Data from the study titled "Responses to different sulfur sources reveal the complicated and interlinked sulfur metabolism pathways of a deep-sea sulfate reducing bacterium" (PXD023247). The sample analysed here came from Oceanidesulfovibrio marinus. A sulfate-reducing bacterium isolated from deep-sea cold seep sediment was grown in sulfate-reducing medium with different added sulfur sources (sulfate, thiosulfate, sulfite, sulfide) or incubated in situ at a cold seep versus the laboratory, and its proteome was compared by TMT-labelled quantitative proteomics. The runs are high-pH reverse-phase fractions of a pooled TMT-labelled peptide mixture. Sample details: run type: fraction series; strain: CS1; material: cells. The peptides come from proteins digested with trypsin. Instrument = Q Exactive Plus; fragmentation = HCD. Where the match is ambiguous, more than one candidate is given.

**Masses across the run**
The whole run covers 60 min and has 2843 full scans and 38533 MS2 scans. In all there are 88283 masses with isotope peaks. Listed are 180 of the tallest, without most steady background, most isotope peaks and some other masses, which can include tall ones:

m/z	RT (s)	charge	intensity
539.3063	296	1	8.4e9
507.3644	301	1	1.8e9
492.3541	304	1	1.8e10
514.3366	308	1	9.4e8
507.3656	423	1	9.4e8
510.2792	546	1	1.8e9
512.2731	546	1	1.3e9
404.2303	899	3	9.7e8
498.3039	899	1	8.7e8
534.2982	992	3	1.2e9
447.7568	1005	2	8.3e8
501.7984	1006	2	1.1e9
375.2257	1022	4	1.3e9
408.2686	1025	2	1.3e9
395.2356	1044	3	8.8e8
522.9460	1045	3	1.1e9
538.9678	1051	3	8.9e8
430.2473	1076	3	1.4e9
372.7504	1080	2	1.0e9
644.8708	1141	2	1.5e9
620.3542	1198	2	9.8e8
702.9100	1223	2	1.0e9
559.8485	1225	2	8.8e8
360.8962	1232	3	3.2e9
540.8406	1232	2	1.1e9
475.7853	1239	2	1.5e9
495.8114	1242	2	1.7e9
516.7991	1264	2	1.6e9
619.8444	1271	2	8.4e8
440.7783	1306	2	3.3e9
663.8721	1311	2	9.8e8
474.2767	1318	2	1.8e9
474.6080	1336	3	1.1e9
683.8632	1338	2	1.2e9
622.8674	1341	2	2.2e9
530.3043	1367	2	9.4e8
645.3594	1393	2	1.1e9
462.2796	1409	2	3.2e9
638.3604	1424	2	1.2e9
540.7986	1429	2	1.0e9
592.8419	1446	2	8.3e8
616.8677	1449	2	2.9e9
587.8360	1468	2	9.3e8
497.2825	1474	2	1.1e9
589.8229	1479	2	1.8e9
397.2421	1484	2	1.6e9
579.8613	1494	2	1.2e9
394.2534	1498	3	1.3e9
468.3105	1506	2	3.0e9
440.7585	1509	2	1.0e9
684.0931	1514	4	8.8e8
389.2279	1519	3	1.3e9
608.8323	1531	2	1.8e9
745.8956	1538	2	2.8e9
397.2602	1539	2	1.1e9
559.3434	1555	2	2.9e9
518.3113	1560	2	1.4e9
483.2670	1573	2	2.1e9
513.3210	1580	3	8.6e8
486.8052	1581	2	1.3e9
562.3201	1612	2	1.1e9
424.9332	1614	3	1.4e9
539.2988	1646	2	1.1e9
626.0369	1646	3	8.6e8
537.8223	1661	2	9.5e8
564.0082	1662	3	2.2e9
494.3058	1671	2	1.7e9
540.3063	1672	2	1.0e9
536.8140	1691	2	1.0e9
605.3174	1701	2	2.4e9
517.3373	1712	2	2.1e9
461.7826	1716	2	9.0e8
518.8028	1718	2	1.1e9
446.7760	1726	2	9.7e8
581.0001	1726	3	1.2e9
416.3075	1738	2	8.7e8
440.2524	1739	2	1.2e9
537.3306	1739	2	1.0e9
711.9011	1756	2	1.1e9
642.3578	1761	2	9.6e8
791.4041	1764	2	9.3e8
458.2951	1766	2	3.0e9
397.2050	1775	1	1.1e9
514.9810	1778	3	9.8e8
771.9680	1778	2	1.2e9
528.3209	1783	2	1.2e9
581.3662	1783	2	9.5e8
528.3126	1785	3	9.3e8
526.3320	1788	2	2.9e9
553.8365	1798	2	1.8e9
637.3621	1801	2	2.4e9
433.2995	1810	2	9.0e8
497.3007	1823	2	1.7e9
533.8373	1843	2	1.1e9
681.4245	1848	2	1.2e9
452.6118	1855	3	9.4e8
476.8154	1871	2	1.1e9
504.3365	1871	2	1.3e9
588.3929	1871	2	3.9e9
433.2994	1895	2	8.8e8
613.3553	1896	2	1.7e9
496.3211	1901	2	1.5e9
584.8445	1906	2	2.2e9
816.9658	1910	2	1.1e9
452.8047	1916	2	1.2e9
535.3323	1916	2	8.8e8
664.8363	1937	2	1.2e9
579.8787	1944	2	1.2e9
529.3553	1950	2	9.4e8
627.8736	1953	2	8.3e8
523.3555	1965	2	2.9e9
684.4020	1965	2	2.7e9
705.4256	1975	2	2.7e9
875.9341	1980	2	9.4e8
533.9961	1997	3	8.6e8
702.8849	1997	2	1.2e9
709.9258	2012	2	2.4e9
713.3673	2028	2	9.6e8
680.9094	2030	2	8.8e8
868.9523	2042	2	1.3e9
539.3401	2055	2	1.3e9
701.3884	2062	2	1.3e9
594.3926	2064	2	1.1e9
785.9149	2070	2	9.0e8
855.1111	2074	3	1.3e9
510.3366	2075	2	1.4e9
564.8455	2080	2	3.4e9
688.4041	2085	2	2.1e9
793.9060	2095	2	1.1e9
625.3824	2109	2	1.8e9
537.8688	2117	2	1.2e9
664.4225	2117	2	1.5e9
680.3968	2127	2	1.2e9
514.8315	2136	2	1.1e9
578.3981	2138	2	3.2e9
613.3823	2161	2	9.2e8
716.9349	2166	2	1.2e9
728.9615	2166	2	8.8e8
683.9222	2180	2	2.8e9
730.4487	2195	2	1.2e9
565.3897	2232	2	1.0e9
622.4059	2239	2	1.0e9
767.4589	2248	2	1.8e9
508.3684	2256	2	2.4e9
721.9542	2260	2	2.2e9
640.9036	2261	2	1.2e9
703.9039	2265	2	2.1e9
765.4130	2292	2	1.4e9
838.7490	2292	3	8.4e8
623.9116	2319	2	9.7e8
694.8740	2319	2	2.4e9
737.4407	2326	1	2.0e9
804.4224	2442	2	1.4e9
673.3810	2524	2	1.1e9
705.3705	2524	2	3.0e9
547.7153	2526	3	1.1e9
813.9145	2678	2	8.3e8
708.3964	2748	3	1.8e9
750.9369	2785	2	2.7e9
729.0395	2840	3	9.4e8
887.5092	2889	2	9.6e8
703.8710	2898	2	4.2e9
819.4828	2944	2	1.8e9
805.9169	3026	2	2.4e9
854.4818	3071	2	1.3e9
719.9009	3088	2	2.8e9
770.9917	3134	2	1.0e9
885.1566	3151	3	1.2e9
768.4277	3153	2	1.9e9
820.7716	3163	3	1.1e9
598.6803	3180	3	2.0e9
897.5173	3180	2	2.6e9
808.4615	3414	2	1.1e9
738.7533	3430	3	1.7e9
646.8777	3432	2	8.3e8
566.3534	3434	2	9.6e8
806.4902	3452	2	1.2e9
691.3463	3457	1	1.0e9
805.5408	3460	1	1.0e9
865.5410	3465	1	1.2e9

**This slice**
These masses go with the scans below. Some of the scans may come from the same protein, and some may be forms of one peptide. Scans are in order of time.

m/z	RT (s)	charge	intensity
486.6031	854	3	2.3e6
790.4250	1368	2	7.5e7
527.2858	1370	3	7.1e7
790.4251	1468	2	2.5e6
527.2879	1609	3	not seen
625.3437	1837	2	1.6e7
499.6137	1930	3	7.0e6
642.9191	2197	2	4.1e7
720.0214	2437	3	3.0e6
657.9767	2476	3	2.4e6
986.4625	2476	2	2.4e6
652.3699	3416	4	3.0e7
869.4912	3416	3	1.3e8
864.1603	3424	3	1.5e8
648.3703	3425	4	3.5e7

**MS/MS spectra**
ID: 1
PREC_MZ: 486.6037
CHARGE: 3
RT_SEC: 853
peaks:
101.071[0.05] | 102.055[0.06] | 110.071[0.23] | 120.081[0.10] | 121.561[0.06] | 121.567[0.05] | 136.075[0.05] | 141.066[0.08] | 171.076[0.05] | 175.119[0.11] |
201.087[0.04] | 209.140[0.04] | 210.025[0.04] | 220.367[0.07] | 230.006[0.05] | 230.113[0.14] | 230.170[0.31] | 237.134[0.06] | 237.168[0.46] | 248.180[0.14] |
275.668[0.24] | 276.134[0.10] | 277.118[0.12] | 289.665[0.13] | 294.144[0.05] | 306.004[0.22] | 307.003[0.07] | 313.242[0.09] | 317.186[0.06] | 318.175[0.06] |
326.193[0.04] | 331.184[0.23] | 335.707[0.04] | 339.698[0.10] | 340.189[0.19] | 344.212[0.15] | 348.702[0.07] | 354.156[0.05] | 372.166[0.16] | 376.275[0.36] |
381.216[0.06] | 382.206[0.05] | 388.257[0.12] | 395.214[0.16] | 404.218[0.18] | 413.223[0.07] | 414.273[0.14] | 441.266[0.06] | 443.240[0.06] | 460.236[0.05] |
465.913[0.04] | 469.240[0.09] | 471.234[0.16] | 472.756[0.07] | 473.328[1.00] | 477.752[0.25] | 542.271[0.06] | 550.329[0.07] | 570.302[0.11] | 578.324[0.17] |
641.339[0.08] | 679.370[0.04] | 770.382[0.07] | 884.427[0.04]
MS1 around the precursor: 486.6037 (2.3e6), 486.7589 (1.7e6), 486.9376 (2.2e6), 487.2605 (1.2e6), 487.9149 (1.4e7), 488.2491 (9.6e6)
ID: FSHVVAENTPK(tmt) (prob. 99%)
Protein: C4-dicarboxylate ABC transporter (DQK91_02275, A0A6P1ZQB6)
Fragment annotation: imm. E (102.06), imm. H (110.07), imm. F (120.08), intact tag (230.17), y2(2+) (237.17), y4-H2O(2+) (335.71), b3-H2O (354.16), b3 (372.17), y1 (376.28), a4 (443.24), b4 (471.23), y2 (473.33), b5 (570.30), b6 (641.34), b7 (770.38), b8 (884.43)

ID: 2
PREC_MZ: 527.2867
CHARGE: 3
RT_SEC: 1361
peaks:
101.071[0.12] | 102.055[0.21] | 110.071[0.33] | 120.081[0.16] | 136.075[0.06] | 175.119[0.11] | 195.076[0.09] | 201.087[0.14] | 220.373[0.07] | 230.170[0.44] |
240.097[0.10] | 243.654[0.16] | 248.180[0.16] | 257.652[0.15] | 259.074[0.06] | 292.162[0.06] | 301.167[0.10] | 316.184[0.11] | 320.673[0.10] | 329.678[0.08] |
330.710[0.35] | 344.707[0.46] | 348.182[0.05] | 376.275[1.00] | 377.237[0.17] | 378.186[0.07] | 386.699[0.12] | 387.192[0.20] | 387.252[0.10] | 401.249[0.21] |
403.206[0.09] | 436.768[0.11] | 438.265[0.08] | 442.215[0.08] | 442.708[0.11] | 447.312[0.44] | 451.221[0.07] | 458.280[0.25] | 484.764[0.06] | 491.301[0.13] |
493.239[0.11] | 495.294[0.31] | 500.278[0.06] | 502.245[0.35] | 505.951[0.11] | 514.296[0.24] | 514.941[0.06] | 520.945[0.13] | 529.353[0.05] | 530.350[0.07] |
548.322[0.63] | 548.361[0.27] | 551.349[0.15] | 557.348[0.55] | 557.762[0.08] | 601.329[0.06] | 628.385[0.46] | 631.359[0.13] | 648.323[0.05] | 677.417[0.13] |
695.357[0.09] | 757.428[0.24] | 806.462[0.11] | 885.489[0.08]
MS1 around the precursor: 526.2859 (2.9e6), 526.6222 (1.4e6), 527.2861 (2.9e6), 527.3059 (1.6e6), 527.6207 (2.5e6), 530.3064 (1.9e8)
ID: (tmt)-DLVAEQM(ox)GDK(tmt) (prob. 99%)
Protein: C4-dicarboxylate ABC transporter (DQK91_02275, A0A6P1ZQB6)
Fragment annotation: imm. Q (101.07), imm. E (102.06), intact tag (230.17), y4-CH4SO(2+) (316.18), y4(2+) (348.18), y1 (376.28), y5-H2O(2+) (403.21), b2 (458.28), y2 (491.30), p-CH4SO(3+) (505.95), a3 (529.35), y3 (548.32), b3 (557.35), b4 (628.39), y4-CH4SO (631.36), y4 (695.36), b5 (757.43), b6 (885.49)

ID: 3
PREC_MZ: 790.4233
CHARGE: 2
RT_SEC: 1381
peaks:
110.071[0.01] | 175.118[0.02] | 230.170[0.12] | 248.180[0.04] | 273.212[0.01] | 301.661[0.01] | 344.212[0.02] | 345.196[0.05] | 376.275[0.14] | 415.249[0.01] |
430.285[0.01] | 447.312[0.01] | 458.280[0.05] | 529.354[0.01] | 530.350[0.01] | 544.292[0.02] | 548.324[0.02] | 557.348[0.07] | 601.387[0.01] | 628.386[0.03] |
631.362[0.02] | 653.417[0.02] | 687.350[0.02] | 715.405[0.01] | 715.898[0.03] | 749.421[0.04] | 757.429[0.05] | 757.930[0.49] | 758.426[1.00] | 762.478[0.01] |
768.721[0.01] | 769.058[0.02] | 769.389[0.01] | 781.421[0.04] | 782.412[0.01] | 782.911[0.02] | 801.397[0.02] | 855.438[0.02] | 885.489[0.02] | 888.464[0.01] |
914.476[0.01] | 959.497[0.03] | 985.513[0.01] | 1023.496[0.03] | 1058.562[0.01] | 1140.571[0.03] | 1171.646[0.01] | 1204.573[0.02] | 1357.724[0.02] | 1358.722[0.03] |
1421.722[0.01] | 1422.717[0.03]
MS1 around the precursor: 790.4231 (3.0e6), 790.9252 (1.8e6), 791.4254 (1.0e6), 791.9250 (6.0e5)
Same neutral mass as scan 2, at another charge and at about the same time. The peaks in common include that scan's b2, b3, b4, b5, b6, y1 and y3.
ID: (tmt)-DLVAEQM(ox)GDK(tmt) (prob. 99%)
Protein: C4-dicarboxylate ABC transporter (DQK91_02275, A0A6P1ZQB6)
Fragment annotation: intact tag (230.17), b1 (345.20), y1 (376.28), a2 (430.29), b2 (458.28), a3 (529.35), y3 (548.32), b3 (557.35), b4 (628.39), y4-CH4SO (631.36), b5 (757.43), p-CH4SO(2+) (758.43), p-H2O(2+) (781.42), b6 (885.49), y6-CH4SO (888.46), y7-CH4SO (959.50), y7 (1023.50), y8-CH4SO (1058.56), b9-CH4SO (1140.57), y9-CH4SO (1171.65), b9 (1204.57)

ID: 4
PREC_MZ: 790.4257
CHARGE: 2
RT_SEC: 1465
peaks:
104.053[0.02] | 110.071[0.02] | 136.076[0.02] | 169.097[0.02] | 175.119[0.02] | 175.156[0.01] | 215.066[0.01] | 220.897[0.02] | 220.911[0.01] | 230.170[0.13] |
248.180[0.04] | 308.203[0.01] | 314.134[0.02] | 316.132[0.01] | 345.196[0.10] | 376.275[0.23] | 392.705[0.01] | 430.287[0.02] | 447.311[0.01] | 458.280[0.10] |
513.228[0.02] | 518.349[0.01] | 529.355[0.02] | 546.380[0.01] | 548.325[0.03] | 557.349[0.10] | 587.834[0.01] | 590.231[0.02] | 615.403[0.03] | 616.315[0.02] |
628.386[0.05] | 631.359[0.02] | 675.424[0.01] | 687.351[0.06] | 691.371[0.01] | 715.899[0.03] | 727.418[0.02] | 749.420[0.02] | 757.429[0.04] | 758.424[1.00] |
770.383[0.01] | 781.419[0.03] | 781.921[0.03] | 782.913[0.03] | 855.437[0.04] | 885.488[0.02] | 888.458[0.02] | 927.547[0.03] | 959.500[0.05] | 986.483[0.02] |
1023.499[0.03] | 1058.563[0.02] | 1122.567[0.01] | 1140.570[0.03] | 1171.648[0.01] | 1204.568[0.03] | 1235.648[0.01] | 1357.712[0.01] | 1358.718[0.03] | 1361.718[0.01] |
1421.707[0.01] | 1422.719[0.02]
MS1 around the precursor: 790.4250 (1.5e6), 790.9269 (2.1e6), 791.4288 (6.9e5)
The same neutral mass as scan 2, at another charge, but 2 min later. The peaks in common include that scan's b2, b3, b4, b5, b6, y1 and y3.
ID: (tmt)-DLVAEQM(ox)GDK(tmt) (prob. 99%)
Protein: C4-dicarboxylate ABC transporter (DQK91_02275, A0A6P1ZQB6)
Fragment annotation: imm. M (104.05), intact tag (230.17), b1 (345.20), y1 (376.28), a2 (430.29), b2 (458.28), a3 (529.36), y3 (548.33), b3 (557.35), b4 (628.39), y4-CH4SO (631.36), b5 (757.43), p-CH4SO(2+) (758.42), p-H2O(2+) (781.42), p-H2O(2+)+i (781.92), b6 (885.49), y6-CH4SO (888.46), y7-CH4SO (959.50), y7 (1023.50), y8-CH4SO (1058.56), y8 (1122.57), b9-CH4SO (1140.57), y9-CH4SO (1171.65), b9 (1204.57), y9 (1235.65)

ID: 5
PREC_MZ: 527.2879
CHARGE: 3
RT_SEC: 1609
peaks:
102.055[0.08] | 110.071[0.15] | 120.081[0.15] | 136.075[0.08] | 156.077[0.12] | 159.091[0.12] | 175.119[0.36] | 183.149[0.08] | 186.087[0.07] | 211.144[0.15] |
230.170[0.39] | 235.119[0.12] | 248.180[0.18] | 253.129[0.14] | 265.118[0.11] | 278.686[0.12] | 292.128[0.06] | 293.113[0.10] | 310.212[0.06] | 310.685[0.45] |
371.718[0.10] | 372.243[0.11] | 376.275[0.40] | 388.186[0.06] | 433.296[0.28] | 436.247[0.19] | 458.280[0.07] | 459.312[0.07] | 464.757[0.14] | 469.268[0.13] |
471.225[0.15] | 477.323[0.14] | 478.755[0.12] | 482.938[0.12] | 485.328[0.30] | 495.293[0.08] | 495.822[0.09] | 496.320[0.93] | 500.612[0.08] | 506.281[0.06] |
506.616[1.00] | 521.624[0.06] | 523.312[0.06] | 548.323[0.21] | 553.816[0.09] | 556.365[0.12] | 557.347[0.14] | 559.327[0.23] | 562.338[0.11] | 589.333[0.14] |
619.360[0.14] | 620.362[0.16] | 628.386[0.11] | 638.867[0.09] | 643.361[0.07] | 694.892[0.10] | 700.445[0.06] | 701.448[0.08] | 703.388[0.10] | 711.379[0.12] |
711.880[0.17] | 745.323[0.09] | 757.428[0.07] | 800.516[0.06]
Same precursor as scan 2, but 4 min later. Recurring here: that scan's b2, b3, b4, b5, y1 and y3.
ID: (tmt)-DLVAEQM(ox)GDK(tmt) (prob. 90%)
Protein: C4-dicarboxylate ABC transporter (DQK91_02275, A0A6P1ZQB6)
Fragment annotation: imm. E (102.06), intact tag (230.17), y1 (376.28), b2 (458.28), y3 (548.32), b3 (557.35), b4 (628.39), b5 (757.43)

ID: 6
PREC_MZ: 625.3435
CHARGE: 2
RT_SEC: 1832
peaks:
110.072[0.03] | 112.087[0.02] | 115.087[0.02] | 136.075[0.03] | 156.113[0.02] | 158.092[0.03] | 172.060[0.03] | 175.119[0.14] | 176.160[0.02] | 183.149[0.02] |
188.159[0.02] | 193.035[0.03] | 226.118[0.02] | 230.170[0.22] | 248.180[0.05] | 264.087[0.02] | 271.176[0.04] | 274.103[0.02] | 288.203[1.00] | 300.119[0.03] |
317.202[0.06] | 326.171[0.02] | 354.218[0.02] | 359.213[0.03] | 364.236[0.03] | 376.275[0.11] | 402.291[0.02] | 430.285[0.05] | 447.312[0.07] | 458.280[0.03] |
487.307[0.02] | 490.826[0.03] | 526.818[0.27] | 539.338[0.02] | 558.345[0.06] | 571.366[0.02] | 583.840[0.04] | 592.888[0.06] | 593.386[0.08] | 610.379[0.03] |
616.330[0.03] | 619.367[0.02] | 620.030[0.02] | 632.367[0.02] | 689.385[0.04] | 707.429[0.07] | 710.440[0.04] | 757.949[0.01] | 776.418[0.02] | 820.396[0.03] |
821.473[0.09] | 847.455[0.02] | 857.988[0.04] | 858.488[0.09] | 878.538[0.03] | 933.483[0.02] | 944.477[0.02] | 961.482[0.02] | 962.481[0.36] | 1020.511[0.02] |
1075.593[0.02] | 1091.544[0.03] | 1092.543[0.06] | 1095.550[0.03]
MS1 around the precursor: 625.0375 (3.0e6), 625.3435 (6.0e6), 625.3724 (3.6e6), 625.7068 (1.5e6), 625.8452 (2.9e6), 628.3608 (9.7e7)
ID: (tmt)-SLGAMSADLR (prob. 99%)
Protein: Ribose-5-phosphate isomerase A (rpiA, A0ABX6NJ92)
Fragment annotation: imm. R-NH3 (112.09), y1-NH3 (158.09), y1 (175.12), intact tag (230.17), y2-NH3 (271.18), internal-SAD (274.10), y2 (288.20), b1 (317.20), a2 (402.29), b2 (430.29), b3 (487.31), b4 (558.35), b5 (689.39), b6 (776.42), y8 (820.40), b7 (847.46), y9 (933.48), b8-H2O (944.48), b8 (962.48)

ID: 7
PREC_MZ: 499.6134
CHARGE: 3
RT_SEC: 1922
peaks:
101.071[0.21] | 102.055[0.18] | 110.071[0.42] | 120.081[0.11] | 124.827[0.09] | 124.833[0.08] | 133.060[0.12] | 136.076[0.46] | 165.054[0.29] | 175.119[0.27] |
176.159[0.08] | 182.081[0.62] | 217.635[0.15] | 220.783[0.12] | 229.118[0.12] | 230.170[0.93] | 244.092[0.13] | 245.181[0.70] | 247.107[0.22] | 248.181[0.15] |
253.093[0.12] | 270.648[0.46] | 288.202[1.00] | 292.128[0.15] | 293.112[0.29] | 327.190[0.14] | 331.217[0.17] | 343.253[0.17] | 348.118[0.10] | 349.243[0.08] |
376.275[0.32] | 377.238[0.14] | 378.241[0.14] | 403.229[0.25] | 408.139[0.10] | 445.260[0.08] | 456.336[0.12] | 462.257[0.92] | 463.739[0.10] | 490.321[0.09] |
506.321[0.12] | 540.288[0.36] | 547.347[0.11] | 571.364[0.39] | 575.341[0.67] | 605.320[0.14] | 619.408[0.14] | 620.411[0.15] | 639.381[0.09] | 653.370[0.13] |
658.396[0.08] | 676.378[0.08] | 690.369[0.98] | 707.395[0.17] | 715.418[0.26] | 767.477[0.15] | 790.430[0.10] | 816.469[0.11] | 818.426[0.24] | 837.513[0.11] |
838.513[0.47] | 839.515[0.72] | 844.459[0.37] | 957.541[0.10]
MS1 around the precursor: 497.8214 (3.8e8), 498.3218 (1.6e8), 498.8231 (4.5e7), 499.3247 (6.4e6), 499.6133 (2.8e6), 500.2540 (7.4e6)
ID: (tmt)-LLDSGELHDIR (prob. 99%)
Protein: Ribose-5-phosphate isomerase A (rpiA, A0ABX6NJ92)
Fragment annotation: imm. E (102.06), imm. H (110.07), y1 (175.12), intact tag (230.17), y4(2+) (270.65), y2 (288.20), y5(2+) (327.19), b1 (343.25), y3 (403.23), b2 (456.34), y8(2+) (463.74), y4 (540.29), b3 (571.36), b9(2+) (605.32), y5 (653.37), b4 (658.40), b5 (715.42), a6 (816.47), b6 (844.46), b7 (957.54)

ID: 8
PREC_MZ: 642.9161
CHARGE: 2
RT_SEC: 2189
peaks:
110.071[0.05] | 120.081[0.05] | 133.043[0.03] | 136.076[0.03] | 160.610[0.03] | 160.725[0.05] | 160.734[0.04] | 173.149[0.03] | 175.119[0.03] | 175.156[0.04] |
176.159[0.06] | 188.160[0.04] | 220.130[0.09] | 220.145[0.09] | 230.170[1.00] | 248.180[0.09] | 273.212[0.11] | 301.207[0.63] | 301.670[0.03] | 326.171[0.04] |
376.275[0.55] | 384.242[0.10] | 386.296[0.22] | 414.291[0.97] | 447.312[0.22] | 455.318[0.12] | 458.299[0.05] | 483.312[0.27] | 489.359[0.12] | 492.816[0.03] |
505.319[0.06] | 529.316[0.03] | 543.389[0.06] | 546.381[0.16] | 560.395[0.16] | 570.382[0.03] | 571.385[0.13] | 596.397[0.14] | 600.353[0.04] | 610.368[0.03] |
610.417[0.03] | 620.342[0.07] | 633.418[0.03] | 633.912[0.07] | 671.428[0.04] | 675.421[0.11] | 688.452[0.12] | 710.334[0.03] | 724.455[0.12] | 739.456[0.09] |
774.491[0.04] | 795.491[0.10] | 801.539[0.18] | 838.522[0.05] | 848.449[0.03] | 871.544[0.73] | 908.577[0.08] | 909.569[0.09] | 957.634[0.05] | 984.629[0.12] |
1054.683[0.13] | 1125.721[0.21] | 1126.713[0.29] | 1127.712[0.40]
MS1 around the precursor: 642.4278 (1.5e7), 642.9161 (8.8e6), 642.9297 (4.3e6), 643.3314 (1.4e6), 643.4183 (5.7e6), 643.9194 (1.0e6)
ID: (tmt)-ALPVEVAK(tmt) (prob. 99%)
Protein: Ribose-5-phosphate isomerase A (rpiA, A0ABX6NJ92)
Fragment annotation: intact tag (230.17), a1 (273.21), b1 (301.21), internal-PVE (326.17), y1 (376.28), a2 (386.30), b2 (414.29), y2 (447.31), y7(2+) (492.82), y3 (546.38), b4 (610.42), p-H2O(2+) (633.91), y4 (675.42), b5 (739.46), y5 (774.49), b6 (838.52), y6 (871.54), y7 (984.63)

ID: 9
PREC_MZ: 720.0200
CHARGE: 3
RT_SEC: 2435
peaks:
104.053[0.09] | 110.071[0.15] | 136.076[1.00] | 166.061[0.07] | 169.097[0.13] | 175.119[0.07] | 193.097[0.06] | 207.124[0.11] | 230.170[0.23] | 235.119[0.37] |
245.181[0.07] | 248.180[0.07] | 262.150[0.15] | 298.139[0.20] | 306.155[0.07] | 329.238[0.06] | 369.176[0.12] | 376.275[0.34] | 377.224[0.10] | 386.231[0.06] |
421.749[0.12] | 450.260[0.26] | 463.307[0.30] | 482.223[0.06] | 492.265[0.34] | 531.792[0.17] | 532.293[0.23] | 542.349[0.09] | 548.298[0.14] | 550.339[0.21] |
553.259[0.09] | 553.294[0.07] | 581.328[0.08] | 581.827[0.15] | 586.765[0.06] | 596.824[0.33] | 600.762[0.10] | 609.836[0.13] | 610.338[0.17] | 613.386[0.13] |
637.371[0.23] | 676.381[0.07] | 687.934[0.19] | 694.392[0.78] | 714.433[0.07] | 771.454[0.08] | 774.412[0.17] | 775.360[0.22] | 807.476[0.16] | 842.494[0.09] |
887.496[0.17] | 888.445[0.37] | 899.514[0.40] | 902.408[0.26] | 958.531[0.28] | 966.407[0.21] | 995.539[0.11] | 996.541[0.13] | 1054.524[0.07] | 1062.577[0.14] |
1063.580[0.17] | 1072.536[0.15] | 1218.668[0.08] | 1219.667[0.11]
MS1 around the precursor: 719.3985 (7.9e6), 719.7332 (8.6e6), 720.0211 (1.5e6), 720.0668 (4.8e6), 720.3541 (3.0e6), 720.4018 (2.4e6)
ID: (tmt)-FDPM(ox)DDPHALAQALESR (prob. 99%)
Protein: Ribose-5-phosphate isomerase A (rpiA, A0ABX6NJ92)
Fragment annotation: imm. M (104.05), imm. H (110.07), y1 (175.12), intact tag (230.17), y2 (262.15), b2 (492.27), y10(2+) (548.30), y11(2+) (596.82), b8(2+) (600.76), y7 (774.41), y8 (887.50), b6-CH4SO (902.41), y9 (958.53), b6 (966.41)
Likely also present: (tmt)-QALATGAGYVGMIGSSSK(tmt), charge 3, m/z 719.40; its peaks: y1 (376.28), y2 (463.31), b3 (542.35), y3 (550.34), b4 (613.39), y4 (637.37), y5 (694.39), b5 (714.43), b6 (771.45), y6 (807.48), b7 (842.49), b8 (899.51), y8 (995.54), b9 (1062.58), b11 (1218.67)

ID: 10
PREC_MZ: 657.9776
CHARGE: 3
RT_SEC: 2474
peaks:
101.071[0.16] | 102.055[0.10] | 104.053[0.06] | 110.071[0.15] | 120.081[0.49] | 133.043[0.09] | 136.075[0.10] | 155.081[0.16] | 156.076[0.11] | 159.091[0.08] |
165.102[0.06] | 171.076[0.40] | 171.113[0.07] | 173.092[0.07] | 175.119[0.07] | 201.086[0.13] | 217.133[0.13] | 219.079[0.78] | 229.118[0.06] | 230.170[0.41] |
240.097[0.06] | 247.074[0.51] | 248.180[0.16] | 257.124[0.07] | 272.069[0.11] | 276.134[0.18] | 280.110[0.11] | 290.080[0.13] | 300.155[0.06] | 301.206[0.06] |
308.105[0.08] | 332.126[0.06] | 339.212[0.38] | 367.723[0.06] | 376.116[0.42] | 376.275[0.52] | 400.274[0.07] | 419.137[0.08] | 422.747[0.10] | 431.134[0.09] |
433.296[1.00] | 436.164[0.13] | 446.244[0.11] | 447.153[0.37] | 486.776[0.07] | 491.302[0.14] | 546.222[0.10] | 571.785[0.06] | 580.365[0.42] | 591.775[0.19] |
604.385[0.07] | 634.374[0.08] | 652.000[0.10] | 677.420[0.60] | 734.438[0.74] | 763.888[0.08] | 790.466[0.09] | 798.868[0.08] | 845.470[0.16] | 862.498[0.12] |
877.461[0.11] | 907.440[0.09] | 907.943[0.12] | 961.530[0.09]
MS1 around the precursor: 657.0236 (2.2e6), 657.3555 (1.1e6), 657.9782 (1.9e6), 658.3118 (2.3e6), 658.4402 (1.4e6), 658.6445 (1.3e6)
ID: DMEAVEC(cam)FQQGPFGK(tmt) (prob. 99%)
Protein: C4-dicarboxylate ABC transporter (DQK91_02275, A0A6P1ZQB6)
Fragment annotation: imm. Q (101.07), imm. E (102.06), imm. M (104.05), imm. F (120.08), imm. C(cam) (133.04), internal-GP (155.08), internal-AV (171.11), internal-EA-CO (173.09), internal-EA (201.09), a2 (219.08), internal-VE (229.12), intact tag (230.17), b2 (247.07), internal-QQ (257.12), internal-EC(cam)-H2O (272.07), internal-FQ (276.13), internal-C(cam)F-CO (280.11), internal-EC(cam) (290.08), internal-EAV (300.16), internal-C(cam)F (308.11), internal-MEA (332.13), y4(2+) (339.21), y5(2+) (367.72), b3 (376.12), y1 (376.28), y2 (433.30), internal-C(cam)FQ (436.16), b4 (447.15), b5 (546.22), y3 (580.37), y4 (677.42), y5 (734.44), y6-NH3 (845.47), y6 (862.50)

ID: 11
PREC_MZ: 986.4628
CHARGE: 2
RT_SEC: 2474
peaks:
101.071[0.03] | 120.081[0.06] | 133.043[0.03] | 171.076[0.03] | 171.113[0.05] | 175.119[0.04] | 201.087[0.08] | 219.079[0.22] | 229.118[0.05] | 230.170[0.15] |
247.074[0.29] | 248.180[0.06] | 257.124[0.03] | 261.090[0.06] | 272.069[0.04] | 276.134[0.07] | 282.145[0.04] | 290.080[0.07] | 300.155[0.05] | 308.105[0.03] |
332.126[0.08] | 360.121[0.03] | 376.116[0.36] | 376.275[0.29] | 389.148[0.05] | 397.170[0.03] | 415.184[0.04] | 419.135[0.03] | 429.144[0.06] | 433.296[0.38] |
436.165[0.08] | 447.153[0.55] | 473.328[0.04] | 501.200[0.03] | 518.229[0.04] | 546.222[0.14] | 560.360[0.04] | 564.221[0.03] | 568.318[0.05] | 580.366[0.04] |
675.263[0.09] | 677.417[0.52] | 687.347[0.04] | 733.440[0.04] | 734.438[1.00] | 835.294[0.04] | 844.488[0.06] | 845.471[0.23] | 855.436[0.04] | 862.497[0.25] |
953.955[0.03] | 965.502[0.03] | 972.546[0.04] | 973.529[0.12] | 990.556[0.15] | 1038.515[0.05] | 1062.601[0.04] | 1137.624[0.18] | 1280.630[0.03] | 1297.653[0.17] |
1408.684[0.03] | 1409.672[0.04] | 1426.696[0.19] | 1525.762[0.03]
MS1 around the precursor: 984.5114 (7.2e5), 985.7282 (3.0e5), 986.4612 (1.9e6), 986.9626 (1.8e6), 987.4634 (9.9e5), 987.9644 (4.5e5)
The same neutral mass as scan 10, in a different charge state and at about the same time. The peaks in common include that scan's b4, b5, y1, y2, y3, y4, y5 and y6.
ID: DMEAVEC(cam)FQQGPFGK(tmt) (prob. 99%)
Protein: C4-dicarboxylate ABC transporter (DQK91_02275, A0A6P1ZQB6)
Fragment annotation: imm. Q (101.07), imm. F (120.08), imm. C(cam) (133.04), internal-AV (171.11), internal-EA (201.09), a2 (219.08), internal-VE (229.12), intact tag (230.17), b2 (247.07), internal-QQ (257.12), internal-ME (261.09), internal-EC(cam)-H2O (272.07), internal-FQ (276.13), internal-EAV-H2O (282.15), internal-EC(cam) (290.08), internal-EAV (300.16), internal-C(cam)F (308.11), internal-MEA (332.13), b3 (376.12), y1 (376.28), internal-VEC(cam) (389.15), b4-H2O (429.14), y2 (433.30), internal-C(cam)FQ (436.17), b4 (447.15), a5 (518.23), b5 (546.22), internal-C(cam)FQQ (564.22), y3 (580.37), b6 (675.26), y4 (677.42), y5 (734.44), b7 (835.29), y6-NH3 (845.47), y6 (862.50), y7-NH3 (973.53), y7 (990.56), y8 (1137.62), y9-NH3 (1280.63), y9 (1297.65), y10-H2O (1408.68), y10-NH3 (1409.67), y10 (1426.70), y11 (1525.76)

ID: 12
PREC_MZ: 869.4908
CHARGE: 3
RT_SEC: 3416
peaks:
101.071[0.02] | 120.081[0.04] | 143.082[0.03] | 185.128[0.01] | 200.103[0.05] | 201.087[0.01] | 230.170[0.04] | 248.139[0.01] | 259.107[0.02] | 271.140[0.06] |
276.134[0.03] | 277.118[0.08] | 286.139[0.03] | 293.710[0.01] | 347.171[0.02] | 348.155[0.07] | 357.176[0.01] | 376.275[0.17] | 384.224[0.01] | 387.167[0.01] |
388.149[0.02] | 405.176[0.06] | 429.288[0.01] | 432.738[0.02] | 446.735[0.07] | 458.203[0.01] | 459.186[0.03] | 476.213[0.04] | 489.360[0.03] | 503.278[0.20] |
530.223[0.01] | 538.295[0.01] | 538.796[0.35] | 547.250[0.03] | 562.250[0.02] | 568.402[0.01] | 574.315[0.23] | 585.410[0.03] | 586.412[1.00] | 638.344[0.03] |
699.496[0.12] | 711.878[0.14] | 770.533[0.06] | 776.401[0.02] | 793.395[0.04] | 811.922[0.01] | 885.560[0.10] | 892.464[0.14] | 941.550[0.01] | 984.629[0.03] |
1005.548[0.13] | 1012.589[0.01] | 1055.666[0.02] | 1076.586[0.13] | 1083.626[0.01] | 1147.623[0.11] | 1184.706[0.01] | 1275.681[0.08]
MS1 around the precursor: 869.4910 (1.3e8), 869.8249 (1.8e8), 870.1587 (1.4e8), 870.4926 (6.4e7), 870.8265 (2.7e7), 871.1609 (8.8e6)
ID: (tmt)-IM(ox)TSDVLAAQFEAVDAIPLK(tmt) (prob. 99%)
Protein: C4-dicarboxylate ABC transporter (DQK91_02275, A0A6P1ZQB6)
Fragment annotation: imm. Q (101.07), imm. F (120.08), internal-AA (143.08), internal-LA (185.13), internal-AQ (200.10), internal-EA (201.09), intact tag (230.17), internal-QF-CO (248.14), internal-FE-H2O (259.11), internal-AAQ (271.14), internal-QF (276.13), internal-FE (277.12), internal-AVD (286.14), y3(2+) (293.71), internal-AQF (347.17), internal-FEA (348.16), internal-AVDA (357.18), y1 (376.28), internal-LAAQ (384.22), internal-QFE-H2O (387.17), internal-QFE (405.18), internal-AQFE (476.21), y2 (489.36), y3-H2O (568.40), y3 (586.41), y4 (699.50), y5 (770.53), b5 (793.40), y6 (885.56), b6 (892.46), b7-CH4SO (941.55), y7 (984.63), b7 (1005.55), b8-CH4SO (1012.59), y8 (1055.67), b8 (1076.59), b9-CH4SO (1083.63), b9 (1147.62), y9 (1184.71), b10 (1275.68)

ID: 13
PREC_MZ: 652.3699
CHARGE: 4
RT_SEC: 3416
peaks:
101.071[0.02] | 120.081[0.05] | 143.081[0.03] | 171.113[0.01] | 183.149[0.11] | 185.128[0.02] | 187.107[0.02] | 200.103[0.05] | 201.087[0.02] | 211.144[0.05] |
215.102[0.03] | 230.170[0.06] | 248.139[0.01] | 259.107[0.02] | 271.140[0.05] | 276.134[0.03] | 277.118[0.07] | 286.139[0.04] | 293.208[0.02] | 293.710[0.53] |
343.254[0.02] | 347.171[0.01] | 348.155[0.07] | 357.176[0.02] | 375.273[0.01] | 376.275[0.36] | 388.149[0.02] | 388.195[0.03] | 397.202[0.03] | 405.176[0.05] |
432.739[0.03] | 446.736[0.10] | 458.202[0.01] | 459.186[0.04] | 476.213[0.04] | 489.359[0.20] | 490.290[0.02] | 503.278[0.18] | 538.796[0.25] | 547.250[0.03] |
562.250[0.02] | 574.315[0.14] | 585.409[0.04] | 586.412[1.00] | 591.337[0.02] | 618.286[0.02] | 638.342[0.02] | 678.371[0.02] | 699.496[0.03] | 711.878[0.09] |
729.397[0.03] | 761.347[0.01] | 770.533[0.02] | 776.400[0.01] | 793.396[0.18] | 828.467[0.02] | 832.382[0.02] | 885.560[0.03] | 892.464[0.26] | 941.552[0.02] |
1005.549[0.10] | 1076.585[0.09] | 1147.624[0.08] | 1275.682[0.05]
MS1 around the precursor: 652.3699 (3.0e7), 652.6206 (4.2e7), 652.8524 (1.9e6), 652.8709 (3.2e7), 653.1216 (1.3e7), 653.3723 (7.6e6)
Same neutral mass as scan 12, at another charge and at about the same time. The peaks in common include scan 12's b10, y1, y2, y3, y3(2+), y4, y5 and y6.
ID: (tmt)-IM(ox)TSDVLAAQFEAVDAIPLK(tmt) (prob. 99%)
Protein: C4-dicarboxylate ABC transporter (DQK91_02275, A0A6P1ZQB6)
Fragment annotation: imm. Q (101.07), imm. F (120.08), internal-AA (143.08), internal-AV (171.11), internal-IP-CO (183.15), internal-LA (185.13), internal-DV-CO (187.11), internal-AQ (200.10), internal-EA (201.09), internal-IP (211.14), internal-DV (215.10), intact tag (230.17), internal-QF-CO (248.14), internal-FE-H2O (259.11), internal-AAQ (271.14), internal-QF (276.13), internal-FE (277.12), internal-AVD (286.14), y3(2+) (293.71), b1 (343.25), internal-AQF (347.17), internal-FEA (348.16), internal-AVDA (357.18), y1 (376.28), internal-QFE (405.18), internal-AQFE (476.21), y2 (489.36), b2 (490.29), y3 (586.41), b3 (591.34), b4 (678.37), y4 (699.50), b5-CH4SO (729.40), y5 (770.53), b5 (793.40), b6-CH4SO (828.47), y6 (885.56), b6 (892.46), b7-CH4SO (941.55), b7 (1005.55), b8 (1076.59), b9 (1147.62), b10 (1275.68)

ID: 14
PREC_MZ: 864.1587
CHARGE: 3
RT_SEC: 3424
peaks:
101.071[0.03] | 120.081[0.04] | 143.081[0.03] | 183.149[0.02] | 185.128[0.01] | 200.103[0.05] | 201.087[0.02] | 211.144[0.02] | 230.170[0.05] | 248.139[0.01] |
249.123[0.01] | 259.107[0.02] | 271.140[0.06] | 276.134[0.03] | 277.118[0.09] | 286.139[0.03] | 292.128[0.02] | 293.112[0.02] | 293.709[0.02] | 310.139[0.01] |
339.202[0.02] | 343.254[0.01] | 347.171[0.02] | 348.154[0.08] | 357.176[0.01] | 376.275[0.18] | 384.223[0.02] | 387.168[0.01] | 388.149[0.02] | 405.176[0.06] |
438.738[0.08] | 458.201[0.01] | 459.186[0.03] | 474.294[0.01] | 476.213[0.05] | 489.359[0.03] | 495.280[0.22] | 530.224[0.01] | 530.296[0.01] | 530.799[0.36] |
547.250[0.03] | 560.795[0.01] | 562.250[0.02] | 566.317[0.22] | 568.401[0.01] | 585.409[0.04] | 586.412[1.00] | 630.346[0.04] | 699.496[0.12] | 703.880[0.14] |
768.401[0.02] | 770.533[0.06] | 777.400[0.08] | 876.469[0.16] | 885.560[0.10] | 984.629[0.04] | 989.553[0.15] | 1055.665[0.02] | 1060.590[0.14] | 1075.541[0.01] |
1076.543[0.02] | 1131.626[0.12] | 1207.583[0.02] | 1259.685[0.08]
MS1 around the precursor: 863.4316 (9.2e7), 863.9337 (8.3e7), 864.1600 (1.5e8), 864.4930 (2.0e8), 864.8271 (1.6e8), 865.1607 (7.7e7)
Relative to scan 13, this peptide measures about 16.00 Da lighter. Shared peaks include that scan's b1, y1, y2, y3, y3(2+), y4, y5 and y6. Moved by the same mass: that scan's b2 to 474.29, b5 to 777.40, b6 to 876.47, b7 to 989.55, b8 to 1060.59.
ID: (tmt)-IMTSDVLAAQFEAVDAIPLK(tmt) (prob. 99%)
Protein: C4-dicarboxylate ABC transporter (DQK91_02275, A0A6P1ZQB6)
Fragment annotation: imm. Q (101.07), imm. F (120.08), internal-AA (143.08), internal-IP-CO (183.15), internal-LA (185.13), internal-AQ (200.10), internal-EA (201.09), internal-IP (211.14), intact tag (230.17), internal-QF-CO (248.14), internal-FE-CO (249.12), internal-FE-H2O (259.11), internal-AAQ (271.14), internal-QF (276.13), internal-FE (277.12), internal-AVD (286.14), y3(2+) (293.71), b1 (343.25), internal-AQF (347.17), internal-FEA (348.15), internal-AVDA (357.18), y1 (376.28), internal-LAAQ (384.22), internal-QFE-H2O (387.17), internal-QFE (405.18), b2 (474.29), internal-AQFE (476.21), y2 (489.36), y3-H2O (568.40), y3 (586.41), y4 (699.50), y5 (770.53), b5 (777.40), b6 (876.47), y6 (885.56), y7 (984.63), b7 (989.55), y8 (1055.67), b8 (1060.59), b9 (1131.63), b10 (1259.69)

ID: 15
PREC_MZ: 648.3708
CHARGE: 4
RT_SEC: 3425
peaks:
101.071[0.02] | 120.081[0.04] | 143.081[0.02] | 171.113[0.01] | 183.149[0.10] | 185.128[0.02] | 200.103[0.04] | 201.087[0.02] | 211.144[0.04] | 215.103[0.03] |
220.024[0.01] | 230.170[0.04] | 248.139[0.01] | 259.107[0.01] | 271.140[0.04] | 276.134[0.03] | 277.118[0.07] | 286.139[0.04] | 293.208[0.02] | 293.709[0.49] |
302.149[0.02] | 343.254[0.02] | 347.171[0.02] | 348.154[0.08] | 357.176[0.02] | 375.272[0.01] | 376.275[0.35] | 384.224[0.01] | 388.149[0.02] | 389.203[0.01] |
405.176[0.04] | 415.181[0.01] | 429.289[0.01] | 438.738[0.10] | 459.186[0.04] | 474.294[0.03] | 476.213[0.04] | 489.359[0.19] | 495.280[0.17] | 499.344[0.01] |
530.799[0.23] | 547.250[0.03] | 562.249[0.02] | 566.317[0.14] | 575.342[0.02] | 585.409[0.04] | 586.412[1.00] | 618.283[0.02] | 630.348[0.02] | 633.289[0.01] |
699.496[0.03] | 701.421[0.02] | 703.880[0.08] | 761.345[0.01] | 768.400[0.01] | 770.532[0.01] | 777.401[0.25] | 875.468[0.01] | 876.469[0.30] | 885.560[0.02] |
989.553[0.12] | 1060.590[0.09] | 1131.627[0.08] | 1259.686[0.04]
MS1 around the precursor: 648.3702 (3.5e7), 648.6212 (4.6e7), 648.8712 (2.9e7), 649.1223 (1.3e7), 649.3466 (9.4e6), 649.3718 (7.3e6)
The same neutral mass as scan 14, in a different charge state and at about the same time. The peaks in common include that scan's b10, y1, y2, y3, y3(2+), y4, y5 and y6.
ID: (tmt)-IMTSDVLAAQFEAVDAIPLK(tmt) (prob. 99%)
Protein: C4-dicarboxylate ABC transporter (DQK91_02275, A0A6P1ZQB6)
Fragment annotation: imm. Q (101.07), imm. F (120.08), internal-AA (143.08), internal-AV (171.11), internal-IP-CO (183.15), internal-LA (185.13), internal-AQ (200.10), internal-EA (201.09), internal-IP (211.14), internal-DV (215.10), intact tag (230.17), internal-QF-CO (248.14), internal-FE-H2O (259.11), internal-AAQ (271.14), internal-QF (276.13), internal-FE (277.12), internal-AVD (286.14), y3(2+) (293.71), b1 (343.25), internal-AQF (347.17), internal-FEA (348.15), internal-AVDA (357.18), y1 (376.28), internal-LAAQ (384.22), internal-QFE (405.18), internal-EAVD (415.18), b2 (474.29), internal-AQFE (476.21), y2 (489.36), b3 (575.34), y3 (586.41), y4 (699.50), y5 (770.53), b5 (777.40), b6 (876.47), y6 (885.56), b7 (989.55), b8 (1060.59), b9 (1131.63), b10 (1259.69)

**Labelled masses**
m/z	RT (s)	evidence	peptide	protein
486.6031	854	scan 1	FSHVVAENTPK(tmt)	C4-dicarboxylate ABC transporter (A0A6P1ZQB6)
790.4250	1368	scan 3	(tmt)-DLVAEQM(ox)GDK(tmt)	C4-dicarboxylate ABC transporter (A0A6P1ZQB6)
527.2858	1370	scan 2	(tmt)-DLVAEQM(ox)GDK(tmt)	C4-dicarboxylate ABC transporter (A0A6P1ZQB6)
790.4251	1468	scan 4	(tmt)-DLVAEQM(ox)GDK(tmt)	C4-dicarboxylate ABC transporter (A0A6P1ZQB6)
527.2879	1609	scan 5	(tmt)-DLVAEQM(ox)GDK(tmt)	C4-dicarboxylate ABC transporter (A0A6P1ZQB6)
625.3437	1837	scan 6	(tmt)-SLGAMSADLR	rpiA
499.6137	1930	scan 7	(tmt)-LLDSGELHDIR	rpiA
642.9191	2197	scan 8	(tmt)-ALPVEVAK(tmt)	rpiA
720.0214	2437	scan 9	(tmt)-FDPM(ox)DDPHALAQALESR	rpiA
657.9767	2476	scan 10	DMEAVEC(cam)FQQGPFGK(tmt)	C4-dicarboxylate ABC transporter (A0A6P1ZQB6)
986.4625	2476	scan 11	DMEAVEC(cam)FQQGPFGK(tmt)	C4-dicarboxylate ABC transporter (A0A6P1ZQB6)
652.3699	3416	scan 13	(tmt)-IM(ox)TSDVLAAQFEAVDAIPLK(tmt)	C4-dicarboxylate ABC transporter (A0A6P1ZQB6)
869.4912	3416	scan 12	(tmt)-IM(ox)TSDVLAAQFEAVDAIPLK(tmt)	C4-dicarboxylate ABC transporter (A0A6P1ZQB6)
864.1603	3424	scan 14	(tmt)-IMTSDVLAAQFEAVDAIPLK(tmt)	C4-dicarboxylate ABC transporter (A0A6P1ZQB6)
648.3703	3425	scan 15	(tmt)-IMTSDVLAAQFEAVDAIPLK(tmt)	C4-dicarboxylate ABC transporter (A0A6P1ZQB6)

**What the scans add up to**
- Scans 1, 2, 3, 4, 5, 10, 11, 12, 13, 14 and 15: 4 peptides of C4-dicarboxylate ABC transporter (DQK91_02275, A0A6P1ZQB6). These scans cover residues 32-42, 51-60, 114-128 and 171-190 of its 330 residues.
- Scans 6, 7, 8 and 9: 4 peptides of Ribose-5-phosphate isomerase A (rpiA, A0ABX6NJ92). These scans cover residues 44-54, 137-144, 156-165 and 186-202 of its 231 residues.